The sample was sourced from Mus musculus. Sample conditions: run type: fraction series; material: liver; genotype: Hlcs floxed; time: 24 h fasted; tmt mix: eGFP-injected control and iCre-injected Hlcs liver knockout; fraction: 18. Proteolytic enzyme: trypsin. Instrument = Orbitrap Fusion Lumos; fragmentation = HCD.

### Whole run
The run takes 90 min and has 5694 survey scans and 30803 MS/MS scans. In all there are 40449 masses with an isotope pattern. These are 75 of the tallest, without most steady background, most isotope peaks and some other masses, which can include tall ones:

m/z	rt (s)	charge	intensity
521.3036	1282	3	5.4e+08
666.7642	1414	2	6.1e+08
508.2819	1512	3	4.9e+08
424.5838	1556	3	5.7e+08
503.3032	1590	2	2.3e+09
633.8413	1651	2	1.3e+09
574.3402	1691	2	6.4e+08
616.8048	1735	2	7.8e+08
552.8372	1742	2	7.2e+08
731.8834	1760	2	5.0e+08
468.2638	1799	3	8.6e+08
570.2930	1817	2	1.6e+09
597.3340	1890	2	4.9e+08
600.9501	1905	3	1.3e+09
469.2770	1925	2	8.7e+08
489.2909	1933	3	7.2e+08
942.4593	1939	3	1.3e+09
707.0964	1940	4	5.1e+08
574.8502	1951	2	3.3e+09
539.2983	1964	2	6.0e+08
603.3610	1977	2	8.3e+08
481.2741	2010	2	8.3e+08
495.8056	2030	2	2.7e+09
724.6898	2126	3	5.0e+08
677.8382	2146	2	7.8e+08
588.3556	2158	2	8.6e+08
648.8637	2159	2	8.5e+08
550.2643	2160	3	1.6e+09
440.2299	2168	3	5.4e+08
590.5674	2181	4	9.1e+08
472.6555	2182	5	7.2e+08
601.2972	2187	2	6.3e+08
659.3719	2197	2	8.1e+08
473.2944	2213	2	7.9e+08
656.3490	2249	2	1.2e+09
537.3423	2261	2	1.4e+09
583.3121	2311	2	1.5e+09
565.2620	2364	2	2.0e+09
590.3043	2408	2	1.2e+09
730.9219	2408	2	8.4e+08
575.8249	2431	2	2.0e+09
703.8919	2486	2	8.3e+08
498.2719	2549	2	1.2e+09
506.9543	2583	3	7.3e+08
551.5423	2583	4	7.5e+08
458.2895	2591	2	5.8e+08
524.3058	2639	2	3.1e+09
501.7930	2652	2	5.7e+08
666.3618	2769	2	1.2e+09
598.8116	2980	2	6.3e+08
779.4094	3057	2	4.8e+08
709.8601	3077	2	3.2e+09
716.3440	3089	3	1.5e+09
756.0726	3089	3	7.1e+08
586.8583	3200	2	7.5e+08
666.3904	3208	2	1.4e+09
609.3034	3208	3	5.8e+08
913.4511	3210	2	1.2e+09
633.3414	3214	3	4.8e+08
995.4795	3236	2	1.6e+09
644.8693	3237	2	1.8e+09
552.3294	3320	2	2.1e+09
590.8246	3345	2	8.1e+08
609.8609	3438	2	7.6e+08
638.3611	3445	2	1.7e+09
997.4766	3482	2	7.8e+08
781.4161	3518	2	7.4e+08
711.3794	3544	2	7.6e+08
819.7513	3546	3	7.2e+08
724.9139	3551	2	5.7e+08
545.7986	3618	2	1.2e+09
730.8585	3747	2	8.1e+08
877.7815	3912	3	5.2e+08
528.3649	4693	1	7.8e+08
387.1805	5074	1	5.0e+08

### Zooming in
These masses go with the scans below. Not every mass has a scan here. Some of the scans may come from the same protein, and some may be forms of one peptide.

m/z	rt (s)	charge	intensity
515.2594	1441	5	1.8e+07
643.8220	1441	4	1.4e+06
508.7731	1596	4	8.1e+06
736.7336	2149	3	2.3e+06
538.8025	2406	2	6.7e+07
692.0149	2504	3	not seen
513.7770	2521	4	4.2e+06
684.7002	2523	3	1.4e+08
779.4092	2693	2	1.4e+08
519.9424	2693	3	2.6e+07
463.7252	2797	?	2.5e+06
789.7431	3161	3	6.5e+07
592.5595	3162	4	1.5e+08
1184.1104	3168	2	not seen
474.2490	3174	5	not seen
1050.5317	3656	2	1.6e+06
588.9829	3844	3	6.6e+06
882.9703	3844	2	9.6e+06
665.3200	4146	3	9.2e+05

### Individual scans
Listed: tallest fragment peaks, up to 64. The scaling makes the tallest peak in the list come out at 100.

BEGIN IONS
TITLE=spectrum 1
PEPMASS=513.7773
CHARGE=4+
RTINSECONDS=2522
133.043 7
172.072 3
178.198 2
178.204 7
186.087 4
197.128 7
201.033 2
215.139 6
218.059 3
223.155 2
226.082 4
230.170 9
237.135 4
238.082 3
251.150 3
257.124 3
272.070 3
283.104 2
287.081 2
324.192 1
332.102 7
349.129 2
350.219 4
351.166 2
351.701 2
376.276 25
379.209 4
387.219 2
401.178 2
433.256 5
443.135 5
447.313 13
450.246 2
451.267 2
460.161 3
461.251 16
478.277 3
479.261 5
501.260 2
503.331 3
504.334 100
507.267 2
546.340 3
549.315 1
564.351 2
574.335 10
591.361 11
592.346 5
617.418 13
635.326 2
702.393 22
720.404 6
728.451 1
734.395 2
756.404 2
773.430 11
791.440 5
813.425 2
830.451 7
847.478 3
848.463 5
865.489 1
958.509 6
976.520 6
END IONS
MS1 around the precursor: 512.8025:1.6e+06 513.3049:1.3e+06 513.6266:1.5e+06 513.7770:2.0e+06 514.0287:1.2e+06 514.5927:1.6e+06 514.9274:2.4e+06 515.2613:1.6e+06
Proposed sequence: EIVHIQAGQC(cam)GNQIGAK(tmt) (prob. 50%); or EIVHLQAGQC(cam)GNQIGAK(tmt) (prob. 50%)
Ions assigned (best match): 133.043 is immonium C(cam), 172.072 is GN internal, 186.087 is GQ internal, 215.139 is a_2+, 218.059 is C(cam)G internal, 223.155 is HI-CO internal, 230.170 is whole tag, 237.135 is VH internal, 251.150 is HI internal, 257.124 is QAG internal, 324.192 is b_3-H2O+, 332.102 is C(cam)GN internal, 350.219 is IVH internal, 351.701 is b_6-H2O++, 376.276 is y_1+, 379.209 is HIQ internal, 387.219 is b_7-H2O++, 447.313 is y_2+, 450.246 is HIQA internal, 451.267 is a_4+, 460.161 is QC(cam)GN internal, 461.251 is b_4-H2O+, 478.277 is VHIQ internal, 479.261 is b_4+, 504.334 is y_3+, 564.351 is a_5+, 574.335 is b_5-H2O+, 592.346 is b_5+, 617.418 is y_4+, 702.393 is b_6-H2O+, 720.404 is b_6+, 728.451 is y_5-NH3+, 773.430 is b_7-H2O+, 791.440 is b_7+, 830.451 is b_8-H2O+, 848.463 is b_8+, 958.509 is b_9-H2O+, 976.520 is b_9+

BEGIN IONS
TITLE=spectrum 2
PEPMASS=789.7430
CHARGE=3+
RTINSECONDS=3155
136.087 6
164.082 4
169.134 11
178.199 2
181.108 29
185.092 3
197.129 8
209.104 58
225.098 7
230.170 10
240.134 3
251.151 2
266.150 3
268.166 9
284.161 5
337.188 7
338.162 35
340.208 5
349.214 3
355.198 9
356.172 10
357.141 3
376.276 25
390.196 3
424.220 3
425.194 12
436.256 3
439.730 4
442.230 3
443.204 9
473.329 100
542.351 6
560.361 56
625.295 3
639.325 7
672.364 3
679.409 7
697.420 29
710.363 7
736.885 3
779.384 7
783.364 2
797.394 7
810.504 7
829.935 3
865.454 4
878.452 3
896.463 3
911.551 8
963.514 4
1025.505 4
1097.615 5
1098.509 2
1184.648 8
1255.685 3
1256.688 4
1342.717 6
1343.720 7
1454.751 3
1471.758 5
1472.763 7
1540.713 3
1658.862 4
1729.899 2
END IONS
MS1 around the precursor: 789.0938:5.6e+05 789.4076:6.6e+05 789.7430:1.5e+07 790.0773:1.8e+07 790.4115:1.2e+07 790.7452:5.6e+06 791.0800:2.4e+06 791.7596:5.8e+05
Proposed sequence: HAFSPVASVESASGETLHSPK(tmt) (prob. 99%)
Ions assigned: 169.134 is PV-CO internal, 181.108 is a_2+, 185.092 is SP internal, 197.129 is PV internal, 209.104 is b_2+, 225.098 is HS internal, 230.170 is whole tag, 251.151 is LH internal, 266.150 is SPV-H2O internal, 268.166 is PVA internal, 284.161 is SPV internal, 338.162 is b_3-H2O+, 340.208 is y_4-H2O++, 349.214 is y_4++, 355.198 is SPVA internal, 356.172 is b_3+, 376.276 is y_1+, 390.196 is b_8-H2O++, 425.194 is b_4-H2O+, 439.730 is b_9-H2O++, 443.204 is b_4+, 473.329 is y_2+, 542.351 is y_3-H2O+, 560.361 is y_3+, 639.325 is b_6+, 679.409 is y_4-H2O+, 697.420 is y_4+, 710.363 is b_7+, 779.384 is b_8-H2O+, 797.394 is b_8+, 810.504 is y_5+, 878.452 is b_9-H2O+, 896.463 is b_9+, 911.551 is y_6+, 1025.505 is b_10+, 1097.615 is y_8+, 1184.648 is y_9+, 1255.685 is y_10+, 1256.688 is y_10+ isotope, 1342.717 is y_11+, 1343.720 is y_11+ isotope, 1471.758 is y_12+, 1472.763 is y_12+ isotope

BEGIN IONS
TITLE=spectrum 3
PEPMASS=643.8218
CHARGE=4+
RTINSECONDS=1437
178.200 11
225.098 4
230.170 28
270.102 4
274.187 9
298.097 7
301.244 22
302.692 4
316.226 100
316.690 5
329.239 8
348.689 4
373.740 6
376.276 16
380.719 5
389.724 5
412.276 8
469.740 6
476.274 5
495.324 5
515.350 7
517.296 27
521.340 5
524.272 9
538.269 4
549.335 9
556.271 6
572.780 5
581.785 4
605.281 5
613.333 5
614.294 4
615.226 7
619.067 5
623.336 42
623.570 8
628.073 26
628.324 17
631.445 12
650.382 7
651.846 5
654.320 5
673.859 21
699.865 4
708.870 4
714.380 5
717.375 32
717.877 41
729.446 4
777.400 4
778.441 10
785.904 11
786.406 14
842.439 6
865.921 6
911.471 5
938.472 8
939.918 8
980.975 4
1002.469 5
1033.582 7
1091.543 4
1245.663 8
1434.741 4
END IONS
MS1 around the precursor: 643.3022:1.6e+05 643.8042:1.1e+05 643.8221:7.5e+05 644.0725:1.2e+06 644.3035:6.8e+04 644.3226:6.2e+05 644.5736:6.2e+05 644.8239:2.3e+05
Proposed sequence: (tmt)-VM(ox)HTQC(cam)HSTPDSAEDVRK(tmt) (prob. 99%)
Ions assigned: 225.098 is HS internal, 230.170 is whole tag, 270.102 is C(cam)H-CO internal, 298.097 is C(cam)H internal, 301.244 is a_1+, 316.226 is y_3++, 329.239 is b_1+, 348.689 is b_4-H2O++, 373.740 is y_4++, 376.276 is y_1+, 412.276 is b_2-CH4SO+, 476.274 is b_2+, 515.350 is y_2-NH3+, 517.296 is y_7++, 524.272 is y_12+++, 549.335 is b_3-CH4SO+, 613.333 is b_3+, 615.226 is PDSAED internal, 623.336 is y_9++, 631.445 is y_3+, 650.382 is b_4-CH4SO+, 673.859 is y_10++, 714.380 is b_4+, 717.375 is y_11++, 717.877 is y_11++ isotope, 729.446 is y_4-NH3+, 778.441 is b_5-CH4SO+, 785.904 is y_12++, 786.406 is y_12++ isotope, 842.439 is b_5+, 865.921 is y_13++, 938.472 is b_6-CH4SO+, 1002.469 is b_6+, 1033.582 is y_7+, 1245.663 is y_9+

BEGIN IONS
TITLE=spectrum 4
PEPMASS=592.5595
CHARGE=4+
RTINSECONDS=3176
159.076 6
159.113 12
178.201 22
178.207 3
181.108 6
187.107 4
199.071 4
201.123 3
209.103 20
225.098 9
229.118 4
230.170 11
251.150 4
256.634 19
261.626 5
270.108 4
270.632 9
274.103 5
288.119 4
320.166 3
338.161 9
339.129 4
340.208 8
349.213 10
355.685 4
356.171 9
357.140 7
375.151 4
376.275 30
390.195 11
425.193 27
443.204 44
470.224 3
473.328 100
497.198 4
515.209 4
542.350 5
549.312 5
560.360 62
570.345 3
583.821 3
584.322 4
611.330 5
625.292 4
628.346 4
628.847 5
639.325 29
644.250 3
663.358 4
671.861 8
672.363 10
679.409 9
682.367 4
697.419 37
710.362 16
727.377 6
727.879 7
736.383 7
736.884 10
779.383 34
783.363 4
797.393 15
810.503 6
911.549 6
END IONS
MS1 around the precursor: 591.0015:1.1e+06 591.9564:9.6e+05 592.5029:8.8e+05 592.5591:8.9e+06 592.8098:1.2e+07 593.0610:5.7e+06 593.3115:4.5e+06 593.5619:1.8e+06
Same neutral mass as scan 2, at another charge and at about the same time. The peaks in common include scan 2's b_8+, y_1+, y_2+, y_3+, y_4+, y_4++, y_5+ and y_6+.
Proposed sequence: HAFSPVASVESASGETLHSPK(tmt) (prob. 99%)
Ions assigned: 159.076 is AS internal, 159.113 is SV-CO internal, 181.108 is a_2+, 187.107 is SV internal, 201.123 is VE-CO internal, 209.103 is b_2+, 225.098 is HS internal, 229.118 is VE internal, 230.170 is whole tag, 251.150 is LH internal, 261.626 is b_5-H2O++, 270.108 is ESA-H2O internal, 270.632 is b_5++, 274.103 is SGE internal, 288.119 is ESA internal, 320.166 is b_6++, 338.161 is b_3-H2O+, 340.208 is y_4-H2O++, 349.213 is y_4++, 355.685 is b_7++, 356.171 is b_3+, 375.151 is ESAS internal, 376.275 is y_1+, 390.195 is b_8-H2O++, 425.193 is b_4-H2O+, 443.204 is b_4+, 473.328 is y_2+, 542.350 is y_3-H2O+, 549.312 is y_8++, 560.360 is y_3+, 583.821 is y_9-H2O++, 584.322 is y_9-H2O++ isotope, 611.330 is a_6+, 628.346 is y_10++, 628.847 is y_10++ isotope, 639.325 is b_6+, 671.861 is y_11++, 672.363 is y_11++ isotope, 679.409 is y_4-H2O+, 682.367 is a_7+, 697.419 is y_4+, 710.362 is b_7+, 727.377 is y_12-H2O++, 727.879 is y_12-H2O++ isotope, 736.383 is y_12++, 736.884 is y_12++ isotope, 779.383 is b_8-H2O+, 797.393 is b_8+, 810.503 is y_5+, 911.549 is y_6+

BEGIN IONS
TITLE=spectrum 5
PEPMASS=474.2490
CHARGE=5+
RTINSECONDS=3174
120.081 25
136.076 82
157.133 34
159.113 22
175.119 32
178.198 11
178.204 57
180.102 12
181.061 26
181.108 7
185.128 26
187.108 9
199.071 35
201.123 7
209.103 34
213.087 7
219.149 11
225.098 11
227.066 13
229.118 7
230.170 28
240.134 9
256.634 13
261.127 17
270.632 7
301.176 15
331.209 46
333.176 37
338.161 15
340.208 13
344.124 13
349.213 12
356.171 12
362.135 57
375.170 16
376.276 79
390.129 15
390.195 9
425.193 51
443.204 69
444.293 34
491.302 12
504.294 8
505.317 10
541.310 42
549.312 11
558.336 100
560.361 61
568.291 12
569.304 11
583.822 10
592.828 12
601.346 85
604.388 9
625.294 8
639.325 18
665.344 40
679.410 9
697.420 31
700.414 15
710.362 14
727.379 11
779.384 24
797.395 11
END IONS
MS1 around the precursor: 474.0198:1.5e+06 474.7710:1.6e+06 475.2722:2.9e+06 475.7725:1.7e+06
The same neutral mass as scan 4, in a different charge state and at about the same time. The peaks in common include that scan's b_6+, b_7+, b_8+, y_1+, y_3+, y_4+, y_4++ and y_8++.
Proposed sequence: HAFSPVASVESASGETLHSPK(tmt) (prob. 99%)
Ions assigned: 120.081 is immonium F, 181.108 is a_2+, 209.103 is b_2+, 230.170 is whole tag, 270.632 is b_5++, 338.161 is b_3-H2O+, 340.208 is y_4-H2O++, 349.213 is y_4++, 356.171 is b_3+, 376.276 is y_1+, 390.195 is b_8-H2O++, 425.193 is b_4-H2O+, 443.204 is b_4+, 549.312 is y_8++, 560.361 is y_3+, 583.822 is y_9-H2O++, 592.828 is y_9++, 639.325 is b_6+, 679.410 is y_4-H2O+, 697.420 is y_4+, 710.362 is b_7+, 727.379 is y_12-H2O++, 779.384 is b_8-H2O+, 797.395 is b_8+

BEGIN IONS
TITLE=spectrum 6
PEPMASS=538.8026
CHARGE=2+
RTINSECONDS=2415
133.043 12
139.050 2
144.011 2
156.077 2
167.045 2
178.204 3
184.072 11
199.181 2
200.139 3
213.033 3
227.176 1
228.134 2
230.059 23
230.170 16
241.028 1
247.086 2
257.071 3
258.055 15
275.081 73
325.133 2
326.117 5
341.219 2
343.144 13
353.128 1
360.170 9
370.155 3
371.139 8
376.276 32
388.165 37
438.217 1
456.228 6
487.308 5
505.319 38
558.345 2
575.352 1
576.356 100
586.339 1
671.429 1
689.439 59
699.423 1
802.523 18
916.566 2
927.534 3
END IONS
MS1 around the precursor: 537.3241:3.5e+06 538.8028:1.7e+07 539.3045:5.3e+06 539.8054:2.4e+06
Proposed sequence: C(cam)NLLAEK(tmt) (prob. 99%)
Ions assigned: 133.043 is a_1+, 199.181 is LL-CO internal, 200.139 is NL-CO internal, 227.176 is LL internal, 228.134 is NL internal, 230.170 is whole tag, 247.086 is a_2+, 257.071 is b_2-H2O+, 258.055 is b_2-NH3+, 275.081 is b_2+, 341.219 is NLL internal, 360.170 is a_3+, 370.155 is b_3-H2O+, 371.139 is b_3-NH3+, 376.276 is y_1+, 388.165 is b_3+, 487.308 is y_2-H2O+, 505.319 is y_2+, 558.345 is y_3-H2O+, 576.356 is y_3+, 671.429 is y_4-H2O+, 689.439 is y_4+, 802.523 is y_5+, 916.566 is y_6+

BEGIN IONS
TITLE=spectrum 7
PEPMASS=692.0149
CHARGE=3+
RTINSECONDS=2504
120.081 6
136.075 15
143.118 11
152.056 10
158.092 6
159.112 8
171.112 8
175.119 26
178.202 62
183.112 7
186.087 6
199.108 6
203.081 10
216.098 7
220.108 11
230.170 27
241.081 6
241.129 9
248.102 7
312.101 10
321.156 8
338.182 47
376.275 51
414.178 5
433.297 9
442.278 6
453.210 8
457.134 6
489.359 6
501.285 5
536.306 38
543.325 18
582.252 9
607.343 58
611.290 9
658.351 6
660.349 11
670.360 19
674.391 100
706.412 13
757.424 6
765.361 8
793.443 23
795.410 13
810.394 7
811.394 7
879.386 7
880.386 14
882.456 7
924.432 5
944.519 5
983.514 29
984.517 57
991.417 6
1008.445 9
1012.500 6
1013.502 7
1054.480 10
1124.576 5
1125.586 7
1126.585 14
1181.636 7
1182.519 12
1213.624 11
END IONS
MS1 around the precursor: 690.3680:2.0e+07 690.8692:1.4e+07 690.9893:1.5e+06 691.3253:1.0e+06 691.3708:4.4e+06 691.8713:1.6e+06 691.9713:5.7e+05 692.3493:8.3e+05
Proposed sequence: ANLM(ox)HNLGGEEVSVAC(cam)K(tmt) (prob. 95%)
Ions assigned: 158.092 is a_2+, 186.087 is b_2+, 230.170 is whole tag, 376.275 is y_1+, 536.306 is y_2+, 607.343 is y_3+, 706.412 is y_4+, 793.443 is y_5+, 810.394 is b_7+, 811.394 is b_7+ isotope, 924.432 is b_9+, 1182.519 is b_11+

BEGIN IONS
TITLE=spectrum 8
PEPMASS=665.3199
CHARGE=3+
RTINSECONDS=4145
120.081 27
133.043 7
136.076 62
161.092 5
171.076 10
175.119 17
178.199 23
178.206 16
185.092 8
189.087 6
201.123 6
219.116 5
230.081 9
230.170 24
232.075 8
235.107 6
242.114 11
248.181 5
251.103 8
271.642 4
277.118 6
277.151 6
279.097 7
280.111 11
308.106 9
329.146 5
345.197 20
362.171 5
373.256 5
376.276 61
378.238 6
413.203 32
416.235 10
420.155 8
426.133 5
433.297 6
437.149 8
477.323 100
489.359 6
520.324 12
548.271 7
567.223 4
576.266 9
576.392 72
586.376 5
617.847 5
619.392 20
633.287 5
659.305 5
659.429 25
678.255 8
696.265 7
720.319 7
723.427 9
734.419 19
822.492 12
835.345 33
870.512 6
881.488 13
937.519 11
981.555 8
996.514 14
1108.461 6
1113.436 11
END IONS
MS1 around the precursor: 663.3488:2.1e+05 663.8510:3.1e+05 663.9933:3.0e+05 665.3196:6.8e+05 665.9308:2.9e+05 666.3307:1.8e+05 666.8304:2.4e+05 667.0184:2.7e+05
Proposed sequence: no peptide assigned

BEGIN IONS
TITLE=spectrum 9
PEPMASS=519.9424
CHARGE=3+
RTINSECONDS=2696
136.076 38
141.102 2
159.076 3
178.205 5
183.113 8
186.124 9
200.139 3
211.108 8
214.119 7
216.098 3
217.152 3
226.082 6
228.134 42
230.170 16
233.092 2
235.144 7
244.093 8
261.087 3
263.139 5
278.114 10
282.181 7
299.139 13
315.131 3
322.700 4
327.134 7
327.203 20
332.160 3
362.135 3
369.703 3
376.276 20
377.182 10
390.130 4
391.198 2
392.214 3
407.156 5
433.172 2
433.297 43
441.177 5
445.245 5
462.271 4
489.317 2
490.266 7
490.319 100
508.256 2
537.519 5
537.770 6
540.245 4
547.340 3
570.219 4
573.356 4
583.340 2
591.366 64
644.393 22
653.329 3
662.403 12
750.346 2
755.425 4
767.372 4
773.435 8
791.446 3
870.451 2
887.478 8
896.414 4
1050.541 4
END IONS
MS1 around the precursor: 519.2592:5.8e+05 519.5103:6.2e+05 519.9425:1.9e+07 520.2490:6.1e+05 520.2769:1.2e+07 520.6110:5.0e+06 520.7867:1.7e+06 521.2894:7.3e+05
Proposed sequence: INVYYNEATGGK(tmt) (prob. 99%)
Ions assigned: 136.076 is immonium Y, 159.076 is TG internal, 186.124 is NV-CO internal, 200.139 is a_2+, 211.108 is b_2-NH3+, 214.119 is NV internal, 216.098 is TGG internal, 217.152 is y_2++, 226.082 is NE-H2O internal, 228.134 is b_2+, 230.170 is whole tag, 235.144 is VY-CO internal, 244.093 is NE internal, 263.139 is VY internal, 278.114 is YN internal, 299.139 is YY-CO internal, 315.131 is NEA internal, 322.700 is y_5-H2O++, 327.134 is YY internal, 327.203 is b_3+, 376.276 is y_1+, 377.182 is NVY internal, 407.156 is YNE internal, 433.297 is y_2+, 441.177 is YYN internal, 462.271 is a_4+, 490.266 is b_4+, 490.319 is y_3+, 540.245 is NVYY internal, 570.219 is YYNE internal, 573.356 is y_4-H2O+, 591.366 is y_4+, 644.393 is y_5-H2O+, 653.329 is b_5+, 662.403 is y_5+, 750.346 is b_6-NH3+, 767.372 is b_6+, 773.435 is y_6-H2O+, 791.446 is y_6+, 887.478 is y_7-H2O+, 896.414 is b_7+, 1050.541 is y_8-H2O+

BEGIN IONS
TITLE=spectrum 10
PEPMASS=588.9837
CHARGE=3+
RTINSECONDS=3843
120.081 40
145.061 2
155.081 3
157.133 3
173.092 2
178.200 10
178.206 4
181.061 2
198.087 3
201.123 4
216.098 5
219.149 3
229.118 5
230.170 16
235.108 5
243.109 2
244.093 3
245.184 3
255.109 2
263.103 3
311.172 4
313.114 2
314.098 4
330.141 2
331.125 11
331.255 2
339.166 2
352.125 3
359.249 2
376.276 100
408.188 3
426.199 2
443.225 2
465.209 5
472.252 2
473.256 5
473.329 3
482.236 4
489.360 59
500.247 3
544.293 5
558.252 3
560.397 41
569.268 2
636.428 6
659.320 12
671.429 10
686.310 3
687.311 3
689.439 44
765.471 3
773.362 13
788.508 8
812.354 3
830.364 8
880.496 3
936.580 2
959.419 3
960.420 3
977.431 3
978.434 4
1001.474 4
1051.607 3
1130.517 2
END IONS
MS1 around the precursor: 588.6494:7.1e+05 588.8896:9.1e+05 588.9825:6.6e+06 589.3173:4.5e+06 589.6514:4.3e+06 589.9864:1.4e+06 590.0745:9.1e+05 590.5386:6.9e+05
Proposed sequence: GSQGGLSQDFVEALK(tmt) (prob. 98%)
Ions assigned: 120.081 is immonium F, 145.061 is b_2+, 198.087 is SQ-H2O internal, 201.123 is LS internal, 216.098 is SQ internal, 229.118 is VE internal, 230.170 is whole tag, 235.108 is DF-CO internal, 243.109 is QGG internal, 244.093 is QD internal, 245.184 is y_2++, 255.109 is b_3-H2O+, 263.103 is DF internal, 313.114 is b_4-NH3+, 330.141 is b_4+, 331.125 is SQD internal, 359.249 is y_1-NH3+, 376.276 is y_1+, 472.252 is a_6+, 482.236 is b_6-H2O+, 489.360 is y_2+, 500.247 is b_6+, 560.397 is y_3+, 569.268 is b_7-H2O+, 671.429 is y_4-H2O+, 689.439 is y_4+, 788.508 is y_5+, 812.354 is b_9-H2O+, 830.364 is b_9+, 959.419 is b_10-H2O+, 960.420 is b_10-H2O+ isotope, 977.431 is b_10+

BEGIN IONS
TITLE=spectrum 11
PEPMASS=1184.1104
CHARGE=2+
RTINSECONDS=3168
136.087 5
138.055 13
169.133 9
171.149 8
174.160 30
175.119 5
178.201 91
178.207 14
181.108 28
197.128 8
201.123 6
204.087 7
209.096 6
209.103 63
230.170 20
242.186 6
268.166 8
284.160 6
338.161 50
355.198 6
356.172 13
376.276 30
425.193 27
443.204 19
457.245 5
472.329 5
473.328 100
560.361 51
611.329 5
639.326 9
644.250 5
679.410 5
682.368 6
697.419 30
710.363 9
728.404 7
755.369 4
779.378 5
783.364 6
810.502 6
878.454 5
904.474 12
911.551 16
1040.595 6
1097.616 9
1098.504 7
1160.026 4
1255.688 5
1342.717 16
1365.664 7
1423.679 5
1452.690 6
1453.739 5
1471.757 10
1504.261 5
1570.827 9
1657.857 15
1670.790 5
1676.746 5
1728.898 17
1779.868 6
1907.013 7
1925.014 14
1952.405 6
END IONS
The same neutral mass as scan 2, in a different charge state and at about the same time. Shared peaks include scan 2's y_3+, y_4+, y_5+, y_6+, y_8+, y_10+, y_11+ and y_12+.
Proposed sequence: HAFSPVASVESASGETLHSPK(tmt) (prob. 99%)
Ions assigned: 169.133 is PV-CO internal, 181.108 is a_2+, 197.128 is PV internal, 209.103 is b_2+, 230.170 is whole tag, 268.166 is PVA internal, 284.160 is SPV internal, 338.161 is b_3-H2O+, 355.198 is SPVA internal, 356.172 is b_3+, 376.276 is y_1+, 425.193 is b_4-H2O+, 443.204 is b_4+, 473.328 is y_2+, 560.361 is y_3+, 611.329 is a_6+, 639.326 is b_6+, 679.410 is y_4-H2O+, 682.368 is a_7+, 697.419 is y_4+, 710.363 is b_7+, 810.502 is y_5+, 878.454 is b_9-H2O+, 911.551 is y_6+, 1040.595 is y_7+, 1097.616 is y_8+, 1255.688 is y_10+, 1342.717 is y_11+, 1453.739 is y_12-H2O+, 1471.757 is y_12+, 1570.827 is y_13+, 1657.857 is y_14+, 1670.790 is b_17+, 1728.898 is y_15+, 1907.013 is y_17-H2O+, 1925.014 is y_17+

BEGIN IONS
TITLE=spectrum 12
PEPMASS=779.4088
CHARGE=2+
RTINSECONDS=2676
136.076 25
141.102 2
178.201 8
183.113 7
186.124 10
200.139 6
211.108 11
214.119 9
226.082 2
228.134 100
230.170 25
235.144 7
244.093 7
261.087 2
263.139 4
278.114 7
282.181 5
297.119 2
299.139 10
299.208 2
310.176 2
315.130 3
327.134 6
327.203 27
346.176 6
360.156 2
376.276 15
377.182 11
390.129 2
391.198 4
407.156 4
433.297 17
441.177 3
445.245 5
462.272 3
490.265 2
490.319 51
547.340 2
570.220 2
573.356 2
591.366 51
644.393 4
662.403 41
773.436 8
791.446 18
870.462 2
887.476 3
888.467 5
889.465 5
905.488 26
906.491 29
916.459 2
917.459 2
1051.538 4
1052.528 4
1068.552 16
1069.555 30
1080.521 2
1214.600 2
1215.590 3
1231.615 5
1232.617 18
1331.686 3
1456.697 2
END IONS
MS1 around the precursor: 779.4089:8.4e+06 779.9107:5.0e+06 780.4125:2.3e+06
The same neutral mass as scan 9, in a different charge state and at about the same time. Shared peaks include scan 9's b_3+, b_4+, y_1+, y_2+, y_3+, y_4+, y_5+ and y_6+.
Proposed sequence: INVYYNEATGGK(tmt) (prob. 99%)
Ions assigned: 136.076 is immonium Y, 186.124 is NV-CO internal, 200.139 is a_2+, 211.108 is b_2-NH3+, 214.119 is NV internal, 226.082 is NE-H2O internal, 228.134 is b_2+, 230.170 is whole tag, 235.144 is VY-CO internal, 244.093 is NE internal, 263.139 is VY internal, 278.114 is YN internal, 297.119 is NEA-H2O internal, 299.139 is YY-CO internal, 299.208 is a_3+, 310.176 is b_3-NH3+, 315.130 is NEA internal, 327.134 is YY internal, 327.203 is b_3+, 376.276 is y_1+, 377.182 is NVY internal, 407.156 is YNE internal, 433.297 is y_2+, 441.177 is YYN internal, 462.272 is a_4+, 490.265 is b_4+, 490.319 is y_3+, 570.220 is YYNE internal, 573.356 is y_4-H2O+, 591.366 is y_4+, 644.393 is y_5-H2O+, 662.403 is y_5+, 773.436 is y_6-H2O+, 791.446 is y_6+, 887.476 is y_7-H2O+, 888.467 is y_7-NH3+, 889.465 is y_7-NH3+ isotope, 905.488 is y_7+, 906.491 is y_7+ isotope, 1068.552 is y_8+, 1231.615 is y_9+

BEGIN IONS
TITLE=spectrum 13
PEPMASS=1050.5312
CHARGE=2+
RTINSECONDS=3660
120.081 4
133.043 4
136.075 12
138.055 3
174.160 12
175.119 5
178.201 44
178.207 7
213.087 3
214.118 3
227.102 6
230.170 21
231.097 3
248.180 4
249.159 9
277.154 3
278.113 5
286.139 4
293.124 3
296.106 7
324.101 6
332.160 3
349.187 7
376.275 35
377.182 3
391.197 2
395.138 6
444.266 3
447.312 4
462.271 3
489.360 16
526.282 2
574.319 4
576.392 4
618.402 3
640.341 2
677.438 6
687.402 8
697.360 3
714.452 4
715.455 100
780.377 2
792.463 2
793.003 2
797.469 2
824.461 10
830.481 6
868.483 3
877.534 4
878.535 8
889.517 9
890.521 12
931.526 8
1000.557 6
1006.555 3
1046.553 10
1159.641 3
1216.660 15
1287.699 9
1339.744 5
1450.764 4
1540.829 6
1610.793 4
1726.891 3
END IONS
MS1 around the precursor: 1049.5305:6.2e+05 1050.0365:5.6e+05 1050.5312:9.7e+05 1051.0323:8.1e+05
Proposed sequence: LYGGVC(cam)YAGIDTDPELK(tmt) (prob. 99%)
Ions assigned: 133.043 is immonium C(cam), 136.075 is immonium Y, 213.087 is DP internal, 214.118 is GGV internal, 227.102 is PE internal, 230.170 is whole tag, 249.159 is a_2+, 277.154 is b_2+, 278.113 is YGG internal, 286.139 is GID internal, 296.106 is C(cam)Y-CO internal, 324.101 is C(cam)Y internal, 376.275 is y_1+, 377.182 is YGGV internal, 391.197 is b_4+, 395.138 is C(cam)YA internal, 489.360 is y_2+, 618.402 is y_3+, 715.455 is y_4+, 830.481 is y_5+, 931.526 is y_6+, 1046.553 is y_7+, 1159.641 is y_8+, 1216.660 is y_9+, 1287.699 is y_10+, 1450.764 is y_11+, 1610.793 is y_12+

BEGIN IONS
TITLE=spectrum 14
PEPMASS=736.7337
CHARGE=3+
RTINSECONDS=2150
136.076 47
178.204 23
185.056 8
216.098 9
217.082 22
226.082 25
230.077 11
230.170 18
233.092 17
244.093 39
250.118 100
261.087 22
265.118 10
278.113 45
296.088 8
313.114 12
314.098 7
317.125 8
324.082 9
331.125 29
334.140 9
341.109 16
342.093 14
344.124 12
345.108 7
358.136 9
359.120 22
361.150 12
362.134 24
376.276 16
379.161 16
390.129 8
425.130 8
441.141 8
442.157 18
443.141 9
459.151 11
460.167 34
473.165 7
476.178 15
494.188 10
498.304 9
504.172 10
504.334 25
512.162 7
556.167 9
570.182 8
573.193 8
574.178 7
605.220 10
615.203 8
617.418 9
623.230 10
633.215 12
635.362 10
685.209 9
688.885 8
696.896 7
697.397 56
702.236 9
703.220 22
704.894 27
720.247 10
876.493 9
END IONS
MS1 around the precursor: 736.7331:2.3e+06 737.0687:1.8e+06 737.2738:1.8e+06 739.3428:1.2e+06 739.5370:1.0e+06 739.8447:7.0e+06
Proposed sequence: REIVHIQAGQC(cam)GNQIGAK(tmt) (prob. 40%); or REIVHLQAGQC(cam)GNQIGAK(tmt) (prob. 40%)
Ions assigned (best match): 230.170 is whole tag, 376.276 is y_1+, 498.304 is b_4+, 504.334 is y_3+, 617.418 is y_4+, 635.362 is b_5+

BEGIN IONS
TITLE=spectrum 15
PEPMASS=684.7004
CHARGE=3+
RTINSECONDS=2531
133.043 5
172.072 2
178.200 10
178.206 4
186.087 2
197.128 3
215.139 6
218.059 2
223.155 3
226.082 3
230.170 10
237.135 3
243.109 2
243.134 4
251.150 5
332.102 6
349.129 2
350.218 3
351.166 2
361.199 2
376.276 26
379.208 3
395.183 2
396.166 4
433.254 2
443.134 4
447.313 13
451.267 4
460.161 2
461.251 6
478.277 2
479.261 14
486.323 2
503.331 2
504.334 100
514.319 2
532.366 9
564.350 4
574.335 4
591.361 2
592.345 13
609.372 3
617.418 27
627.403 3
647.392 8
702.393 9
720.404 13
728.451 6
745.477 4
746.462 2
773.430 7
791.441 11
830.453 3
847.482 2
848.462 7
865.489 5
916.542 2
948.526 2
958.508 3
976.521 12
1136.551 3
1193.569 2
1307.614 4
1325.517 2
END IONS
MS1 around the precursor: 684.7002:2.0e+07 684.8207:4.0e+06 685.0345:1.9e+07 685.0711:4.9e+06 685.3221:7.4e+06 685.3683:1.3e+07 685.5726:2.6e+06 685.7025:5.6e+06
Proposed sequence: EIVHIQAGQC(cam)GNQIGAK(tmt) (prob. 50%); or EIVHLQAGQC(cam)GNQIGAK(tmt) (prob. 50%)
Ions assigned (best match): 133.043 is immonium C(cam), 172.072 is GN internal, 186.087 is GQ internal, 215.139 is a_2+, 218.059 is C(cam)G internal, 223.155 is HI-CO internal, 230.170 is whole tag, 237.135 is VH internal, 243.109 is NQ internal, 243.134 is b_2+, 251.150 is HI internal, 332.102 is C(cam)GN internal, 350.218 is IVH internal, 376.276 is y_1+, 379.208 is HIQ internal, 447.313 is y_2+, 451.267 is a_4+, 460.161 is QC(cam)GN internal, 461.251 is b_4-H2O+, 478.277 is VHIQ internal, 479.261 is b_4+, 486.323 is y_3-H2O+, 504.334 is y_3+, 564.350 is a_5+, 574.335 is b_5-H2O+, 592.345 is b_5+, 617.418 is y_4+, 702.393 is b_6-H2O+, 720.404 is b_6+, 728.451 is y_5-NH3+, 745.477 is y_5+, 773.430 is b_7-H2O+, 791.441 is b_7+, 830.453 is b_8-H2O+, 848.462 is b_8+, 916.542 is y_7+, 948.526 is a_9+, 958.508 is b_9-H2O+, 976.521 is b_9+, 1136.551 is b_10+, 1193.569 is b_11+, 1307.614 is b_12+

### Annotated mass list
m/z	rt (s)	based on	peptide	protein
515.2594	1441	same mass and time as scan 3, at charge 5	(tmt)-VM(ox)HTQC(cam)HSTPDSAEDVRK(tmt)	Ahsg
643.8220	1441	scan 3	(tmt)-VM(ox)HTQC(cam)HSTPDSAEDVRK(tmt)	Ahsg
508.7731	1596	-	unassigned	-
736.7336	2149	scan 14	REIVHIQAGQC(cam)GNQIGAK(tmt) (I or L uncertain)	Tubb4b (or a close relative)
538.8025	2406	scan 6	C(cam)NLLAEK(tmt)	Ahsg
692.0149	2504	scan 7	ANLM(ox)HNLGGEEVSVAC(cam)K(tmt)	Ahsg
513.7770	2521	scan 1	EIVHIQAGQC(cam)GNQIGAK(tmt) (I or L uncertain)	Tubb4b (or a close relative)
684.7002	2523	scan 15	EIVHIQAGQC(cam)GNQIGAK(tmt) (I or L uncertain)	Tubb4b (or a close relative)
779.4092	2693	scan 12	INVYYNEATGGK(tmt)	Tubb4b
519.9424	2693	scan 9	INVYYNEATGGK(tmt)	Tubb4b
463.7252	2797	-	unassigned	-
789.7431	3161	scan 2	HAFSPVASVESASGETLHSPK(tmt)	Ahsg
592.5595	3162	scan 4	HAFSPVASVESASGETLHSPK(tmt)	Ahsg
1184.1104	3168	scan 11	HAFSPVASVESASGETLHSPK(tmt)	Ahsg
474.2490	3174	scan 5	HAFSPVASVESASGETLHSPK(tmt)	Ahsg
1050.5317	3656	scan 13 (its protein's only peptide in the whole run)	LYGGVC(cam)YAGIDTDPELK(tmt)	Cpeb4 (or a close relative) (rests on one peptide)
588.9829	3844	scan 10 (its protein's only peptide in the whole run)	GSQGGLSQDFVEALK(tmt)	Ldhd (rests on one peptide)
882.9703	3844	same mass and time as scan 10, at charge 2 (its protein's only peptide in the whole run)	GSQGGLSQDFVEALK(tmt)	Ldhd (rests on one peptide)
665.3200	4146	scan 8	unassigned	-

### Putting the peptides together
- Scans 1, 9, 12, 14 and 15: 3 peptides of Tubulin beta-4B chain (Tubb4b, P68372). These scans cover residues 2-19 and 47-58 of its 445 residues. 2 of the peptides could also come from a close relative.
- Scans 2, 3, 4, 5, 6, 7 and 11: 4 peptides of Alpha-2-HS-glycoprotein (Ahsg, P29699). These scans cover residues 127-144, 219-225, 232-248 and 302-322 of its 345 residues.